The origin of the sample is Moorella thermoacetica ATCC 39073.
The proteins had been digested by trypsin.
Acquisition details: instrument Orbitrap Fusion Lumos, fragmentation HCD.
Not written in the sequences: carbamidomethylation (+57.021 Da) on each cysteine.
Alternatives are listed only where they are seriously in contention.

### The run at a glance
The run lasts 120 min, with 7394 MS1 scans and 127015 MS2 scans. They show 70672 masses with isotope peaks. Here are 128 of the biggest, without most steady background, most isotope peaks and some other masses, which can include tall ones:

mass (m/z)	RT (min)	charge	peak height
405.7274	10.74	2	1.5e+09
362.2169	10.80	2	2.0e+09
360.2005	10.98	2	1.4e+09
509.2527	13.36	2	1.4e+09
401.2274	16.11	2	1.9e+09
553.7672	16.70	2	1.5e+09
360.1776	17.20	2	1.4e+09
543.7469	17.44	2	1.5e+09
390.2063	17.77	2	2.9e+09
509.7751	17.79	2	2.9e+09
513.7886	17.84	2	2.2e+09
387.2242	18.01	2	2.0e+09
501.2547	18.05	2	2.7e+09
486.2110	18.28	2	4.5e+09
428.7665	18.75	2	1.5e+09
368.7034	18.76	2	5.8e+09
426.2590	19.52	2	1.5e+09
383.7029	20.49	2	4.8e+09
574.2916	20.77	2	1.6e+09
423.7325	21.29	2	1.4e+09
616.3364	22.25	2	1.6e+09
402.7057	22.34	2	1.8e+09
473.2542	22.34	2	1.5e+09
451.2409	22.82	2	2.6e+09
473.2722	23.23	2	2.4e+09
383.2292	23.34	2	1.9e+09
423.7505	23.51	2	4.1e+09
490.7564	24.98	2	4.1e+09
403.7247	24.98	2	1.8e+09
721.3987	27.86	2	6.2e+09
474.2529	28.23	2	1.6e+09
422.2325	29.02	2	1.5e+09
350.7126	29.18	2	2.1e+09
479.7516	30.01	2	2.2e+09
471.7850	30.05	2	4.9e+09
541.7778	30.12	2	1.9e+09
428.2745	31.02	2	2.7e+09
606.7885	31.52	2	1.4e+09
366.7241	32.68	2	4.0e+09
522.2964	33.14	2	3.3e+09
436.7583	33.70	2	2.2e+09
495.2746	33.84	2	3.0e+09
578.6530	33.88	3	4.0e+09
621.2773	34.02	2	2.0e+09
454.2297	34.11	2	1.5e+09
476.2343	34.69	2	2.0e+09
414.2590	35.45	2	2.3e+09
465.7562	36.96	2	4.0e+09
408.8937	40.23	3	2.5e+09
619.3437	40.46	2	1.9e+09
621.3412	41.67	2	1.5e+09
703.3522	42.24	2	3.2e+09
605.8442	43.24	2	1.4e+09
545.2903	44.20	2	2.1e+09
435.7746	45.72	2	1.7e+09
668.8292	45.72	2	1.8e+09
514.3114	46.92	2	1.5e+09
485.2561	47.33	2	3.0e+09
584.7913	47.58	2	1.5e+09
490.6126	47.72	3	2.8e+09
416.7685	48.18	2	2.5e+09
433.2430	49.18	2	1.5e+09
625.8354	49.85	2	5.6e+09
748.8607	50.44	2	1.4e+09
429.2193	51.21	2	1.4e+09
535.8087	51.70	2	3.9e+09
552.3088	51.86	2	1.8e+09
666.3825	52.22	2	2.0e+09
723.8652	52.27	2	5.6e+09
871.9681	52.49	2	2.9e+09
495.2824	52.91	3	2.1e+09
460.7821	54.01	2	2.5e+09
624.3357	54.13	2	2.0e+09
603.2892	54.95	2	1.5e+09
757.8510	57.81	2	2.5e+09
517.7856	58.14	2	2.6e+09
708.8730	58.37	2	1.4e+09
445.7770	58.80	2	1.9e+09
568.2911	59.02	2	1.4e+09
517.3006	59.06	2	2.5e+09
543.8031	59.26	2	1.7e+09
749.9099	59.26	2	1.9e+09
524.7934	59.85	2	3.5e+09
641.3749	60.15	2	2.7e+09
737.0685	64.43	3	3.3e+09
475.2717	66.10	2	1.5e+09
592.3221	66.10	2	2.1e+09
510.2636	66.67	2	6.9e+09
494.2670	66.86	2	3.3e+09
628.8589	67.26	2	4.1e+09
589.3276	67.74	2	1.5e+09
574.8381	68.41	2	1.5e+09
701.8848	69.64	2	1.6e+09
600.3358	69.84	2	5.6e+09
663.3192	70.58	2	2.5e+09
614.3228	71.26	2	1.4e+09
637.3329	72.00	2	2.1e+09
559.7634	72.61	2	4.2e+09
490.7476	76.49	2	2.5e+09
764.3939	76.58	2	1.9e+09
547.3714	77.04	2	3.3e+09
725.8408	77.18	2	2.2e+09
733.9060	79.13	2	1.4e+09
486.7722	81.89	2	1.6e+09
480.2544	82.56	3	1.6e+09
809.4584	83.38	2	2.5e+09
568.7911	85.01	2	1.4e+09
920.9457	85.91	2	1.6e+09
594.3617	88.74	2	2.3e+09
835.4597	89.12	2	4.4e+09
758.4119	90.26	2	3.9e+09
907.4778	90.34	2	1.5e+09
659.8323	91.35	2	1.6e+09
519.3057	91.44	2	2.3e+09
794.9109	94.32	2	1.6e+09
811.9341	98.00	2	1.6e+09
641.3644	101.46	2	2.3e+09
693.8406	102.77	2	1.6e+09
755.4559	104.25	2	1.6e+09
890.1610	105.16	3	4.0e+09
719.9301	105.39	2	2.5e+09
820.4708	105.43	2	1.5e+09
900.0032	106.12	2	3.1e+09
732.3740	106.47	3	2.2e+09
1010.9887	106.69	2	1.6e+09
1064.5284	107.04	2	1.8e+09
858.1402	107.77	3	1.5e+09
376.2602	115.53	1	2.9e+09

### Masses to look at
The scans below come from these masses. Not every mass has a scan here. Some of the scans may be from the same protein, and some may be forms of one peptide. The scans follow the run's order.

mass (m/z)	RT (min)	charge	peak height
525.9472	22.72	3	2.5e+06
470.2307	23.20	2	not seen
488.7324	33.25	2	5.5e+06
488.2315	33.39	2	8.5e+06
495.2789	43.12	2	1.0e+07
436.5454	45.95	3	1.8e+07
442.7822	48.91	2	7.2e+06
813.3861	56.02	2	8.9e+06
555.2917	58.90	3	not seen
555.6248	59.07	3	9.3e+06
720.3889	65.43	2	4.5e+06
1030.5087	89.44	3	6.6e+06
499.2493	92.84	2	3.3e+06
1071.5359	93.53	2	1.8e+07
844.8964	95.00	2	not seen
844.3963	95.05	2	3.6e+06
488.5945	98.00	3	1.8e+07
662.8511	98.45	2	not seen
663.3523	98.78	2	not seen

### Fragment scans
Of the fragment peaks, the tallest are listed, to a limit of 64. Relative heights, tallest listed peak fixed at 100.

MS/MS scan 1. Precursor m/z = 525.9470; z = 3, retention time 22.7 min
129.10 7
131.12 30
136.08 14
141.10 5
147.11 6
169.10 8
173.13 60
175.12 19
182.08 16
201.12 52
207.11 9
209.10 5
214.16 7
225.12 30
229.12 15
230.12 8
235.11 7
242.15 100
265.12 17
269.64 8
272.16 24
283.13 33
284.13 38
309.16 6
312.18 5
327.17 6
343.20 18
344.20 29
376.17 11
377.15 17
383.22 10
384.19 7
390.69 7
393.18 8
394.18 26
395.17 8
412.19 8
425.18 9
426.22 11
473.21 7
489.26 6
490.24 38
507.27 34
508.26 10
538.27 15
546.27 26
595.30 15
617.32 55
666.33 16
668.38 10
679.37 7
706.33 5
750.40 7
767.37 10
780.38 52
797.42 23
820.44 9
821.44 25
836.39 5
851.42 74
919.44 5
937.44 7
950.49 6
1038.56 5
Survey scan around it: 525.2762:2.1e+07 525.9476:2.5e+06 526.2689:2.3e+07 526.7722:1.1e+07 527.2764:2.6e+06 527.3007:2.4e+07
Peptide candidates:
1) IRPTAEELAGHEPR (strong, 90%)
Protein: Phosphoenolpyruvate carboxykinase (ATP) 1 (pckA1, Q2RKS7)
Identified fragments: b7 at 797.42, y1 at 175.12, y6 at 666.33, y5 at 595.30, b6 at 668.38, y4++ at 269.64, y3-NH3 at 384.19, b10 at 1038.56

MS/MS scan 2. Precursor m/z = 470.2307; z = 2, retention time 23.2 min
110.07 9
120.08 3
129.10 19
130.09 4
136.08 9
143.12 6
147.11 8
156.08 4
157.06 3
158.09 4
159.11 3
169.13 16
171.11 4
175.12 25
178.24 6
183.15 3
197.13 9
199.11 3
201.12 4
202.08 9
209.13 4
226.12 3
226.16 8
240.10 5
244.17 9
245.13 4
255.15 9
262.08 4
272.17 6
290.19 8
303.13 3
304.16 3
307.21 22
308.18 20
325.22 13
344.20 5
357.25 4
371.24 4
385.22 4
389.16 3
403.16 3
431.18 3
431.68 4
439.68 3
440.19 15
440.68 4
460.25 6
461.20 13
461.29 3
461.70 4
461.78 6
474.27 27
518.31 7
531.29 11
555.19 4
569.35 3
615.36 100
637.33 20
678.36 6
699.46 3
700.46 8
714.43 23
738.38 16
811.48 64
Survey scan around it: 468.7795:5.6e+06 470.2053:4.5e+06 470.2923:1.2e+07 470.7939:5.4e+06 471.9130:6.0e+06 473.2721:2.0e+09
Peptide candidates:
1) SNTYGLER (very strong, 99%)
Protein: Phosphoenolpyruvate carboxykinase (ATP) 1 (pckA1, Q2RKS7)
Identified fragments: y4 at 474.27, y1 at 175.12, y5 at 637.33, y6 at 738.38, b2 at 202.08, Imm-Y at 136.08, y1-NH3 at 158.09, y2 at 304.16, b3 at 303.13
Probably mixed in: KPVPFVPR (2+, m/z 470.29): b2 at 226.16, y2 at 272.17, b3 at 325.22, y3 at 371.24, y4 at 518.31, y5 at 615.36, y6 at 714.43, y7 at 811.48

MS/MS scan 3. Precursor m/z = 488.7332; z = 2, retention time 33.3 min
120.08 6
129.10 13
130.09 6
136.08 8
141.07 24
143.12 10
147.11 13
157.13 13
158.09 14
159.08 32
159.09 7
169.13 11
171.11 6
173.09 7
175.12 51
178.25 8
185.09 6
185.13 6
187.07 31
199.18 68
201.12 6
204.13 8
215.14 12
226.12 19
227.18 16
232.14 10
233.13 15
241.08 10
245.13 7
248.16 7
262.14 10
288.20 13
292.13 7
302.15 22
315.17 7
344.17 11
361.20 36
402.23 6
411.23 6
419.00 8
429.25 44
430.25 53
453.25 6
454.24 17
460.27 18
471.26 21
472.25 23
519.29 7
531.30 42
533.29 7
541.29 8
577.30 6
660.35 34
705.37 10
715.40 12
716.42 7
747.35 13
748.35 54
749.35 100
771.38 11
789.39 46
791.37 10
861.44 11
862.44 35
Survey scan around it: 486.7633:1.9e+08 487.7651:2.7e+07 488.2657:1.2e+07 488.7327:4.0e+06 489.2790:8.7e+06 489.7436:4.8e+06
Peptide candidates:
1) GEEEAVWR isolated at M+1 (very strong, 99%)
Protein: Thiamin/hydroxymethyl pyrimidine-binding YkoF putative domain-containing protein (Moth_2201, Q2RGE9)
Identified fragments: y1 at 175.12, y6 at 789.39, y4 at 531.30, y2 at 361.20, y5 at 660.35, a2 at 159.08, b2 at 187.07, y3 at 460.27, y1-NH3 at 158.09, y6-H2O at 771.38, y2-NH3 at 344.17, Imm-W at 159.09

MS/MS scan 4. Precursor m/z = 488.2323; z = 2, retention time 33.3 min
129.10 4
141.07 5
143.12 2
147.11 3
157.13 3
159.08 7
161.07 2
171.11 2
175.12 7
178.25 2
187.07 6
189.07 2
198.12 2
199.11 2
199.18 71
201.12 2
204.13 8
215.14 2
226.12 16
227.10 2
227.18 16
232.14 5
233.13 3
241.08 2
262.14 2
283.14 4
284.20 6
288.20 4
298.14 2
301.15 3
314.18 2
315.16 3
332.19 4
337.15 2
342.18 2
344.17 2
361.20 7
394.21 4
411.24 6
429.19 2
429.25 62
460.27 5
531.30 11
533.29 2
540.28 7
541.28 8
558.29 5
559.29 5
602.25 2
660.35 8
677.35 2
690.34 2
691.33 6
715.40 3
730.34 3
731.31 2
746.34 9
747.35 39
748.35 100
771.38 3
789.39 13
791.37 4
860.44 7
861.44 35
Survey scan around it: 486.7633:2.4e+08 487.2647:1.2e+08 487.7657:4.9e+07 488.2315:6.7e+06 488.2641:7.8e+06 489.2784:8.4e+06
Peptide candidates:
1) GEEEAVWR (strong, 90%)
Protein: Thiamin/hydroxymethyl pyrimidine-binding YkoF putative domain-containing protein (Moth_2201, Q2RGE9)
Identified fragments: y6 at 789.39, y4 at 531.30, y5 at 660.35, y2 at 361.20, a2 at 159.08, y1 at 175.12, b2 at 187.07, y3 at 460.27, y6-H2O at 771.38, y2-NH3 at 344.17
Probably mixed in: ILGMEPQGK (2+, m/z 486.76): y1 at 147.11, y2 at 204.13, b2 at 227.18, b3 at 284.20, y3 at 332.19, y4 at 429.25, y5 at 558.29

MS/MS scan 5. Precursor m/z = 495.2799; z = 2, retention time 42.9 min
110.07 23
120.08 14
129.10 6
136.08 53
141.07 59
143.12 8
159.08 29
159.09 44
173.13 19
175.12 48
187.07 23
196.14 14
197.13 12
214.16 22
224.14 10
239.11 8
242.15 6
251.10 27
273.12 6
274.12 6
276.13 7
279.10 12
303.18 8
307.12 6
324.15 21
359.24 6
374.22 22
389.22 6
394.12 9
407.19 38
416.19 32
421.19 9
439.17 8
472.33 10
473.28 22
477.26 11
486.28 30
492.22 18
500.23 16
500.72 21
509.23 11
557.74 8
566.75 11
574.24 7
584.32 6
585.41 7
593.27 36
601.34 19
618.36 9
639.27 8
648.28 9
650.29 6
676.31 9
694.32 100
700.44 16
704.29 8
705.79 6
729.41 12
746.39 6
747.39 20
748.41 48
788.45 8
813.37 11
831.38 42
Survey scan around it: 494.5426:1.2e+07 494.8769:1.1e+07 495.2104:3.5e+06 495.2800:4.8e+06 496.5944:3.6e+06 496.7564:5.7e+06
Peptide candidates:
1) QLFQVAAGR (very strong, 99%)
Protein: Thiamin/hydroxymethyl pyrimidine-binding YkoF putative domain-containing protein (Moth_2201, Q2RGE9)
Identified fragments: y1 at 175.12, y7 at 748.41, prec-H2O++ at 486.28, y4 at 374.22, y5 at 473.28, a2 at 214.16, y6 at 601.34, Imm-F at 120.08, b2-H2O at 224.14, y3 at 303.18, y6-NH3 at 584.32, b2 at 242.15, b3 at 389.22
Probably mixed in: ADYDWHTTAMDR (3+, m/z 494.54): b2 at 187.07, y3 at 421.19, y4 at 492.22, y5 at 593.27, y6 at 694.32, y7 at 831.38

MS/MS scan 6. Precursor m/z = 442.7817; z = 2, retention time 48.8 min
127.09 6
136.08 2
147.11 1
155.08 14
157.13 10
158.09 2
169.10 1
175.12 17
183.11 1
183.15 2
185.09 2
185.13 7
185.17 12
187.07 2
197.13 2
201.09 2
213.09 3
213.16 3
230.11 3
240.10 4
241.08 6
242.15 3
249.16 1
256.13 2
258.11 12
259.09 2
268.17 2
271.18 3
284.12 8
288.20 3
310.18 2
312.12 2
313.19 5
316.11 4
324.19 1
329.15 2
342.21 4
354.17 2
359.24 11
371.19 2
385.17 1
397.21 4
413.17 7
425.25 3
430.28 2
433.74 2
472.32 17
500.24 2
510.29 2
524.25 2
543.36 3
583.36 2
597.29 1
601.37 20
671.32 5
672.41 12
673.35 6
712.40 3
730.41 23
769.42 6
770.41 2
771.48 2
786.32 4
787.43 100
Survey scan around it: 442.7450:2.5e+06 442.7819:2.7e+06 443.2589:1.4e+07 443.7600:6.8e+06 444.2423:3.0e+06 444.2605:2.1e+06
Peptide candidates:
1) LVEIALAR (strong, 95%)
Protein: Phosphoenolpyruvate carboxykinase (ATP) 1 (pckA1, Q2RKS7)
Identified fragments: y1 at 175.12, y6 at 672.41, a2 at 185.17, y3 at 359.24, y3-NH3 at 342.21, y5 at 543.36, b2 at 213.16, y4 at 430.28, y1-NH3 at 158.09, y7 at 771.48, b3-H2O at 324.19

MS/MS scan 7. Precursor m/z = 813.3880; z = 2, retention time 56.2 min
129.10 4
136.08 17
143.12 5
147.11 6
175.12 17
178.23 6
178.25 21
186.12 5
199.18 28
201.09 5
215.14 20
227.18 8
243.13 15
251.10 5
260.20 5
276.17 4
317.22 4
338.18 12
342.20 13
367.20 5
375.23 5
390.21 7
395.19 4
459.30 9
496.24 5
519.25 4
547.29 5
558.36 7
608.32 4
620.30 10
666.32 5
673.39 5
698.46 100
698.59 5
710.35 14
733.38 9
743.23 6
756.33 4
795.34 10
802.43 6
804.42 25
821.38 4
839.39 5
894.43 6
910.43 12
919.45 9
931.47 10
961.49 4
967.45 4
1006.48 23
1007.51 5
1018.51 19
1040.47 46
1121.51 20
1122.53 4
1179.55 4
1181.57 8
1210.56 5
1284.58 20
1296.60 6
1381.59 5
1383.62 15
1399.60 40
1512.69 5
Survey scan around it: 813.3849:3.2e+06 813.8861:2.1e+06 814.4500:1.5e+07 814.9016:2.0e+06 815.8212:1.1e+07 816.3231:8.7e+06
Peptide candidates:
1) IIDYDSDALTENTR (very strong, 99%)
Protein: Phosphoenolpyruvate carboxykinase (ATP) 1 (pckA1, Q2RKS7)
Identified fragments: y12 at 1399.60, a2 at 199.18, y7 at 804.42, b9 at 1006.48, y10 at 1121.51, y11 at 1284.58, Imm-Y at 136.08, y1 at 175.12, b3 at 342.20, b5 at 620.30, y6 at 733.38, y8 at 919.45, b2 at 227.18, y3 at 390.21, y12-H2O at 1381.59, y13 at 1512.69, y4 at 519.25, y2 at 276.17
Probably mixed in: LESDYSEEDVAQLK (2+, m/z 813.38): y1 at 147.11, b2 at 243.13, y2 at 260.20, y4 at 459.30, y5 at 558.36, y6 at 673.39, y7 at 802.43, y8 at 931.47, y9 at 1018.51, y10 at 1181.57, y11 at 1296.60, y12 at 1383.62

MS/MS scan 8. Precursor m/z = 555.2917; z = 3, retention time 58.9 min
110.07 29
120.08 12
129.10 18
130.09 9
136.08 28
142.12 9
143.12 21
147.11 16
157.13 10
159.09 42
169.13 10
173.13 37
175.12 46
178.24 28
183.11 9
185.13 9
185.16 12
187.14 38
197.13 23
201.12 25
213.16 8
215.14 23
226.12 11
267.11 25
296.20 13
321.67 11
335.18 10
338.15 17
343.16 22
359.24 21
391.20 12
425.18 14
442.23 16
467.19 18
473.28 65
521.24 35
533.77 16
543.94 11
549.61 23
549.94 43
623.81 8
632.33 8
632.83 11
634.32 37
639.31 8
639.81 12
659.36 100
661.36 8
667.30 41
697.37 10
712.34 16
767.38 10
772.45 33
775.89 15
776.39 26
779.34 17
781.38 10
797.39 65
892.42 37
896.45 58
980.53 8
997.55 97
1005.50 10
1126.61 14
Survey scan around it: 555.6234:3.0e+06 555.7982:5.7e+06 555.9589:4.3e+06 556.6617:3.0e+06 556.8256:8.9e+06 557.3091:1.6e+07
Peptide candidates:
1) LSAEHEPQIWNAIR (very strong, 99%)
Protein: Phosphoenolpyruvate carboxykinase (ATP) 1 (pckA1, Q2RKS7) (or a close relative)
Identified fragments: y5 at 659.36, y8 at 997.55, y4 at 473.28, y1 at 175.12, prec-NH3+++ M+1 at 549.94, Imm-W at 159.09, b6 at 667.30, b8 at 892.42, a2 at 173.13, y6 at 772.45, Imm-H at 110.07, internal EH at 267.11, b2 at 201.12, prec-NH3+++ at 549.61, y3 at 359.24, internal AEHE at 467.19, internal AEH at 338.15, y13++ at 775.89, internal SAEH at 425.18, y9 at 1126.61, y10++ M+1 at 632.83, y5-NH3++ at 321.67, internal PQ at 226.12, b9 at 1005.50, internal AI-CO at 157.13, y13-NH3++ at 767.38, b2-H2O at 183.11, internal AI at 185.13, a6 at 639.31, y8-NH3 at 980.53, y10++ at 632.33
Probably mixed in: LTVYLGEGMK (2+, m/z 555.80): y1 at 147.11, b2 at 215.14, y3 at 335.18, y5 at 521.24, y6 at 634.32, y7 at 797.39, y8 at 896.45

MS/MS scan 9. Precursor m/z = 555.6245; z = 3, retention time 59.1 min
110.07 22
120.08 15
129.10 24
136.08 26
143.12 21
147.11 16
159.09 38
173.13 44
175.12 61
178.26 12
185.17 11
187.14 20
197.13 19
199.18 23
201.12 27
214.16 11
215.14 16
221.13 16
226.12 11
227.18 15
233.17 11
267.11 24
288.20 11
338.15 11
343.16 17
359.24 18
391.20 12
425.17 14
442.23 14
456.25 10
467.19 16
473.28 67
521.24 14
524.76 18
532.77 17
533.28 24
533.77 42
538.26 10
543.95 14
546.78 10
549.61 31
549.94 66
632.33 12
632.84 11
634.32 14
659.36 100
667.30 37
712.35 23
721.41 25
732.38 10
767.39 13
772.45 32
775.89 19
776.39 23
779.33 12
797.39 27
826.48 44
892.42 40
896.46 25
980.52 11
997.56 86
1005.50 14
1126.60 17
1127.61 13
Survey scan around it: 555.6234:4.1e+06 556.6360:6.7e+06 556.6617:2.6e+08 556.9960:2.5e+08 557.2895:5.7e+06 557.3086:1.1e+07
Peptide candidates:
1) LSAEHEPQIWNAIR isolated at M+1 (very strong, 99%)
Protein: Phosphoenolpyruvate carboxykinase (ATP) 1 (pckA1, Q2RKS7) (or a close relative)
Identified fragments: y5 at 659.36, y8 at 997.56, y4 at 473.28, prec-NH3+++ M+1 at 549.94, y1 at 175.12, a2 at 173.13, b8 at 892.42, Imm-W at 159.09, b6 at 667.30, y6 at 772.45, prec-NH3+++ at 549.61, b2 at 201.12, internal EH at 267.11, y13++ M+1 at 776.39, Imm-H at 110.07, y13++ at 775.89, y3 at 359.24, y9 at 1126.60, internal AEHE at 467.19, b9 at 1005.50, y10++ at 632.33, y2 at 288.20, internal PQ at 226.12, internal AEH at 338.15, b5 at 538.26, y4-NH3 at 456.25

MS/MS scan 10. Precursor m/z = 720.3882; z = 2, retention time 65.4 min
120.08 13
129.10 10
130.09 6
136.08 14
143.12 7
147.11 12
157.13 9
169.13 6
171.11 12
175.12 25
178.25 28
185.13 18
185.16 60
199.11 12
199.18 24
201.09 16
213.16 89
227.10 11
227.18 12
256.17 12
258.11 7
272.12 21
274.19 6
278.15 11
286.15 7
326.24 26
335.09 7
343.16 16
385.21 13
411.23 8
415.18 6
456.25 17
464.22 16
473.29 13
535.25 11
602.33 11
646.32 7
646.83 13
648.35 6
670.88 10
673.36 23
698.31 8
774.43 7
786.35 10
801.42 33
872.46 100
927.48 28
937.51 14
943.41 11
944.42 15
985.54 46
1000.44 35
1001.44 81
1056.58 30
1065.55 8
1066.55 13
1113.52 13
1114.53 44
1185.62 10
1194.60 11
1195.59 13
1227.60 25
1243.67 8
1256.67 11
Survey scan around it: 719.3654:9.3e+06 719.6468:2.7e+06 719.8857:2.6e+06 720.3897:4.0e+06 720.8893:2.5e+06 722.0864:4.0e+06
Peptide candidates:
1) LVIIGGTSYAGEMK isolated at M+1 (very strong, 99%)
Protein: Phosphoenolpyruvate carboxykinase (ATP) 1 (pckA1, Q2RKS7)
Identified fragments: b2 at 213.16, y10 M+1 at 1001.44, a2 at 185.16, y10 at 1000.44, b3 at 326.24, y4 at 464.22, y9 M+1 at 944.42, Imm-Y at 136.08, y11 at 1113.52, y1 at 147.11, y9 at 943.41, y2 at 278.15, y5 at 535.25, y1-H2O at 129.10, y6 at 698.31, internal AGE at 258.11, y1-NH3 at 130.09

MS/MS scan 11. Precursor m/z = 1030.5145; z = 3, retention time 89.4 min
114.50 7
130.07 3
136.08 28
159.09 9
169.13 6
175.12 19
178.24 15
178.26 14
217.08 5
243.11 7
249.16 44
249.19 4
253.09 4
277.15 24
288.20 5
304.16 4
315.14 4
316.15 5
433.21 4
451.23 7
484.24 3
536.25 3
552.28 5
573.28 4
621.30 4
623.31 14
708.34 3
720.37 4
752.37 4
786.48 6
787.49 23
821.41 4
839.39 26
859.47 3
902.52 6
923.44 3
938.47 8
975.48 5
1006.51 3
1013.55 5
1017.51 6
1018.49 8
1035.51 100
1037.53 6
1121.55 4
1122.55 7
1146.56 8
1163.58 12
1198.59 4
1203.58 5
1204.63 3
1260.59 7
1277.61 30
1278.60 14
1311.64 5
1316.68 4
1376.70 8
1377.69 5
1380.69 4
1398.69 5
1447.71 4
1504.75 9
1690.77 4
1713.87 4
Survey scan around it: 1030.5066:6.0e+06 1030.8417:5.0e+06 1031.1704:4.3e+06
Peptide candidates:
1) YIVDTPAVHDSISWGAVNQPVSEATFER isolated at M+1 (strong, 90%)
Protein: Phosphoenolpyruvate carboxykinase (ATP) 1 (pckA1, Q2RKS7)
Identified fragments: y9 at 1035.51, a2 at 249.16, y11 at 1277.61, Imm-Y at 136.08, y7 at 839.39, b2 at 277.15, y1 at 175.12, y5 at 623.31, y10 at 1163.58, Imm-W at 159.09, y14 at 1504.75, y8 at 938.47, y12 at 1376.70, y9-NH3 at 1018.49, y10-NH3 at 1146.56, y11-NH3 at 1260.59, internal NQ at 243.11, y3 at 451.23, y9-H2O at 1017.51, internal VDT at 316.15, b13 at 1398.69, y4 at 552.28, b12 at 1311.64, internal DT at 217.08, y10-H2O++ at 573.28, b13-H2O at 1380.69, y13 at 1447.71, internal HD at 253.09, b11 at 1198.59, y6 at 752.37, b15++ at 821.41, y2 at 304.16, internal WGA at 315.14, b8 at 859.47, internal PVSEA at 484.24

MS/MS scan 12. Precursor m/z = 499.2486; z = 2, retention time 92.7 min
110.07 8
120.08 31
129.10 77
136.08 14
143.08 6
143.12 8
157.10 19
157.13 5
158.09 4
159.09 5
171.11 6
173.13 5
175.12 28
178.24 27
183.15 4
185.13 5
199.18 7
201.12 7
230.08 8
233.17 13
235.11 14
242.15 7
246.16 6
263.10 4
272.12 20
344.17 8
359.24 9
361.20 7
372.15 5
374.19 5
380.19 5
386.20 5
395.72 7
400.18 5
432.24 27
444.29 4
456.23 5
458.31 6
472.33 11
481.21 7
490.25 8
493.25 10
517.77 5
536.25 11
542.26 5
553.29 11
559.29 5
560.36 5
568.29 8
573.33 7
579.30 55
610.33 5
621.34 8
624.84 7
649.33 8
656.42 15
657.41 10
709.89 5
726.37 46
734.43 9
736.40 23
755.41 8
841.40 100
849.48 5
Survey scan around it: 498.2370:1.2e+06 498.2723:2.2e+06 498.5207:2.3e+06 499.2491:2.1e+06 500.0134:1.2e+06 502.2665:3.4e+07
Peptide candidates:
1) GVDFFAWR (very strong, 99%)
Protein: Beta-lactamase-like protein (Moth_1256, Q2RJ19)
Identified fragments: y6 at 841.40, a2 at 129.10, y4 at 579.30, y5 at 726.37, Imm-F at 120.08, y1 at 175.12, y3 at 432.24, b3 at 272.12, b2 at 157.10, internal DF-CO at 235.11, y2-NH3 at 344.17, y2 at 361.20, Imm-W at 159.09, y1-NH3 at 158.09, internal DF at 263.10

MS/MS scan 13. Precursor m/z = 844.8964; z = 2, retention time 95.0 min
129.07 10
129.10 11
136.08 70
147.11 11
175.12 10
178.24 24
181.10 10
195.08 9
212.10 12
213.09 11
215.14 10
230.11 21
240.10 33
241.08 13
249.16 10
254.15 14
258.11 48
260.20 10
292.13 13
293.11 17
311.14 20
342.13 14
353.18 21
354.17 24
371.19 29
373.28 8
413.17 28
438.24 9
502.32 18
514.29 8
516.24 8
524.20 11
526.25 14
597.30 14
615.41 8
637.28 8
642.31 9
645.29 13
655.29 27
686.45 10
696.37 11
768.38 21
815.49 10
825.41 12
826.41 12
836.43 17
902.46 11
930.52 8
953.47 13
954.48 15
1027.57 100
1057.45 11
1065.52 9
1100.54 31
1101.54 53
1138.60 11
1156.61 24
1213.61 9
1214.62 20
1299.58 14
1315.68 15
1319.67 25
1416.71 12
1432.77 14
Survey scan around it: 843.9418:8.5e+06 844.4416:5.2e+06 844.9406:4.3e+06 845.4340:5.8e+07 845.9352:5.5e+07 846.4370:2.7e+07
Peptide candidates:
1) EQAMYYFLSGYTSK isolated at M+1 (moderate, 75%)
Protein: Phosphoenolpyruvate carboxykinase (ATP) 1 (pckA1, Q2RKS7), if the peptide is right
Identified fragments: Imm-Y at 136.08, b2 at 258.11, b2-H2O at 240.10, a2 at 230.11, b3-H2O at 311.14, b2-NH3 at 241.08, y1 at 147.11, y8 at 902.46, y1-H2O at 129.10, y6 at 642.31, y9 at 1065.52

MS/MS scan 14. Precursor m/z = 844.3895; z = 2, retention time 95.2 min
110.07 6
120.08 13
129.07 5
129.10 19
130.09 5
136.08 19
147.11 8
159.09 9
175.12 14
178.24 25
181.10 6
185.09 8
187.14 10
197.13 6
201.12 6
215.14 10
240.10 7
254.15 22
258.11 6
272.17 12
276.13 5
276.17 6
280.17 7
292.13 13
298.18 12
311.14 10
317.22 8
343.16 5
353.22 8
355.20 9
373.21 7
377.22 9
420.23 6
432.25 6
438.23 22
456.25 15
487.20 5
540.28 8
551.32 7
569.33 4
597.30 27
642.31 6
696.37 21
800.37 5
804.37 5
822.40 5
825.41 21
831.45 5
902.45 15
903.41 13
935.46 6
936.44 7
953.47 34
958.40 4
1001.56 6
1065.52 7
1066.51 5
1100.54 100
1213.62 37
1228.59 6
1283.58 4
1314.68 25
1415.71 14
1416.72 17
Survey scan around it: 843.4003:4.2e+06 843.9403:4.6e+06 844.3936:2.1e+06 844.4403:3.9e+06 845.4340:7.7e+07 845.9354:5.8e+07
Peptide candidates:
1) EQAMYYFLSGYTSK (strong, 90%)
Protein: Phosphoenolpyruvate carboxykinase (ATP) 1 (pckA1, Q2RKS7)
Identified fragments: Imm-Y at 136.08, y1-H2O at 129.10, Imm-F at 120.08, b3-H2O at 311.14, y1 at 147.11, y9 at 1065.52, b2-H2O at 240.10, b2 at 258.11, y10 at 1228.59, y6 at 642.31, y1-NH3 at 130.09
Probably mixed in: GTITTIFQEVGYTTR (2+, m/z 843.94): y1 at 175.12, y2 at 276.17, b4 at 373.21, y3 at 377.22, y4 at 540.28, y5 at 597.30, y6 at 696.37, y7 at 825.41, y8 at 953.47, y9 at 1100.54, y10 at 1213.62, y11 at 1314.68, y12 at 1415.71

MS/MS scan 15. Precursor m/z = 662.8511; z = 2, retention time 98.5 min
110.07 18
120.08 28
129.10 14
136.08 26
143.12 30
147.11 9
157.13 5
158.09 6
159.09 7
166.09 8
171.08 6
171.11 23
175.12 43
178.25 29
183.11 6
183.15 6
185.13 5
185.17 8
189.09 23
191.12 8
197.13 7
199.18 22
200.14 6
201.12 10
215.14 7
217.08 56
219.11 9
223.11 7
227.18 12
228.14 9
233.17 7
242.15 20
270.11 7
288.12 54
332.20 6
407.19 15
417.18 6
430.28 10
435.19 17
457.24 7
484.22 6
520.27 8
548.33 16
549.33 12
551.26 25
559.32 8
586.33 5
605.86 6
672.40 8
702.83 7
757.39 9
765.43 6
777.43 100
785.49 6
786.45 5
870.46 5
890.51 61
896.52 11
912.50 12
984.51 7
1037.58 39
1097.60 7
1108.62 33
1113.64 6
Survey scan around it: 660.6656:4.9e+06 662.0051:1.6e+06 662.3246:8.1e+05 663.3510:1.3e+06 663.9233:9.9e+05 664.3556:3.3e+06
Peptide candidates:
1) SEAFIILNFDR (very strong, 99%)
Protein: Phosphoenolpyruvate carboxykinase (ATP) 1 (pckA1, Q2RKS7)
Identified fragments: y6 at 777.43, y7 at 890.51, b2 at 217.08, b3 at 288.12, y1 at 175.12, y8 at 1037.58, y9 at 1108.62, Imm-F at 120.08, y4 at 551.26, a2 at 189.09, internal II-CO at 199.18, b4 at 435.19, a4 at 407.19, internal II at 227.18, internal LN at 228.14, internal AF at 219.11, internal AF-CO at 191.12, b3-H2O at 270.11, internal AFI at 332.20, y1-NH3 at 158.09, b4-H2O at 417.18, internal LN-CO at 200.14, b8-H2O at 870.46

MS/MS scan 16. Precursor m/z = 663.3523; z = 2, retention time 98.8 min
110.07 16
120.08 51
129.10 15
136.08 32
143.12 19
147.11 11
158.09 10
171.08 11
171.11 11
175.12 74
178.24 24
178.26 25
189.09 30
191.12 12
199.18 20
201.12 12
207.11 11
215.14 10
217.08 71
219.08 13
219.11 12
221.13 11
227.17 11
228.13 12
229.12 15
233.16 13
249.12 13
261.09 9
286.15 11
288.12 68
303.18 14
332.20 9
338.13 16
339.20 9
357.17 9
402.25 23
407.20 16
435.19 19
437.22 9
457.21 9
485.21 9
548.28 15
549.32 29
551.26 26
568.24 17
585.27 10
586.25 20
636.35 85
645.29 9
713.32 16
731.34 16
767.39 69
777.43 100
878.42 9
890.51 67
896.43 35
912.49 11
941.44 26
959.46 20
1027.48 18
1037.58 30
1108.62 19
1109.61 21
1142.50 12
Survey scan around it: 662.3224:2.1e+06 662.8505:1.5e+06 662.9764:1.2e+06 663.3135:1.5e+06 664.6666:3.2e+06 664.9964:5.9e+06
Peptide candidates:
1) SEAFIILNFDR isolated at M+1 (very strong, 99%)
Protein: Phosphoenolpyruvate carboxykinase (ATP) 1 (pckA1, Q2RKS7)
Identified fragments: y6 at 777.43, y1 at 175.12, b2 at 217.08, b3 at 288.12, y7 at 890.51, Imm-F at 120.08, a2 at 189.09, y8 at 1037.58, y4 at 551.26, b4 at 435.19, y9 at 1108.62, a4 at 407.20, b5 at 548.28, y1-NH3 at 158.09, internal AFI at 332.20, y3 at 437.22

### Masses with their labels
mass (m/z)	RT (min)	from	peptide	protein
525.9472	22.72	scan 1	IRPTAEELAGHEPR	pckA1
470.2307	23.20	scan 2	SNTYGLER	pckA1
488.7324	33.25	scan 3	GEEEAVWR isolated at M+1	Thiamin/hydroxymethyl pyrimidine-binding YkoF putative domain-containing protein (Q2RGE9)
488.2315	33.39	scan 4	GEEEAVWR	Thiamin/hydroxymethyl pyrimidine-binding YkoF putative domain-containing protein (Q2RGE9)
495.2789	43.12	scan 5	QLFQVAAGR	Thiamin/hydroxymethyl pyrimidine-binding YkoF putative domain-containing protein (Q2RGE9)
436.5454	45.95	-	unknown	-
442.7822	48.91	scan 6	LVEIALAR	pckA1
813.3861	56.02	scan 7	IIDYDSDALTENTR	pckA1
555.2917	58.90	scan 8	LSAEHEPQIWNAIR	pckA1 (or a close relative)
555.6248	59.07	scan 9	LSAEHEPQIWNAIR isolated at M+1	pckA1 (or a close relative)
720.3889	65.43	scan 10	LVIIGGTSYAGEMK isolated at M+1	pckA1
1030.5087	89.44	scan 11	YIVDTPAVHDSISWGAVNQPVSEATFER isolated at M+1	pckA1
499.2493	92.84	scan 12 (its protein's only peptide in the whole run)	GVDFFAWR	Beta-lactamase-like protein (Q2RJ19) (rests on one peptide)
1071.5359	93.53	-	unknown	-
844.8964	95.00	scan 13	EQAMYYFLSGYTSK isolated at M+1 (uncertain)	pckA1, if the peptide is right
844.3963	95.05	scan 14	EQAMYYFLSGYTSK	pckA1
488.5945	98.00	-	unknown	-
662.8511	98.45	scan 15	SEAFIILNFDR	pckA1
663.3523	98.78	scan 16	SEAFIILNFDR isolated at M+1	pckA1

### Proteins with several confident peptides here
- Scans 1, 2, 6, 7, 8, 9, 10, 11, 14, 15 and 16: 9 peptides of Phosphoenolpyruvate carboxykinase (ATP) 1 (pckA1, Q2RKS7). These scans cover residues 2-9, 27-34, 61-88, 137-150, 170-180, 182-195, 275-288, 304-317 and 360-373 of its 525 residues. 1 of the peptides could also come from a close relative. Scan 13 may belong here too.
- Scans 3, 4 and 5: 2 peptides of Thiamin/hydroxymethyl pyrimidine-binding YkoF putative domain-containing protein (Moth_2201, Q2RGE9). These scans cover residues 45-52 and 56-64 of its 91 residues.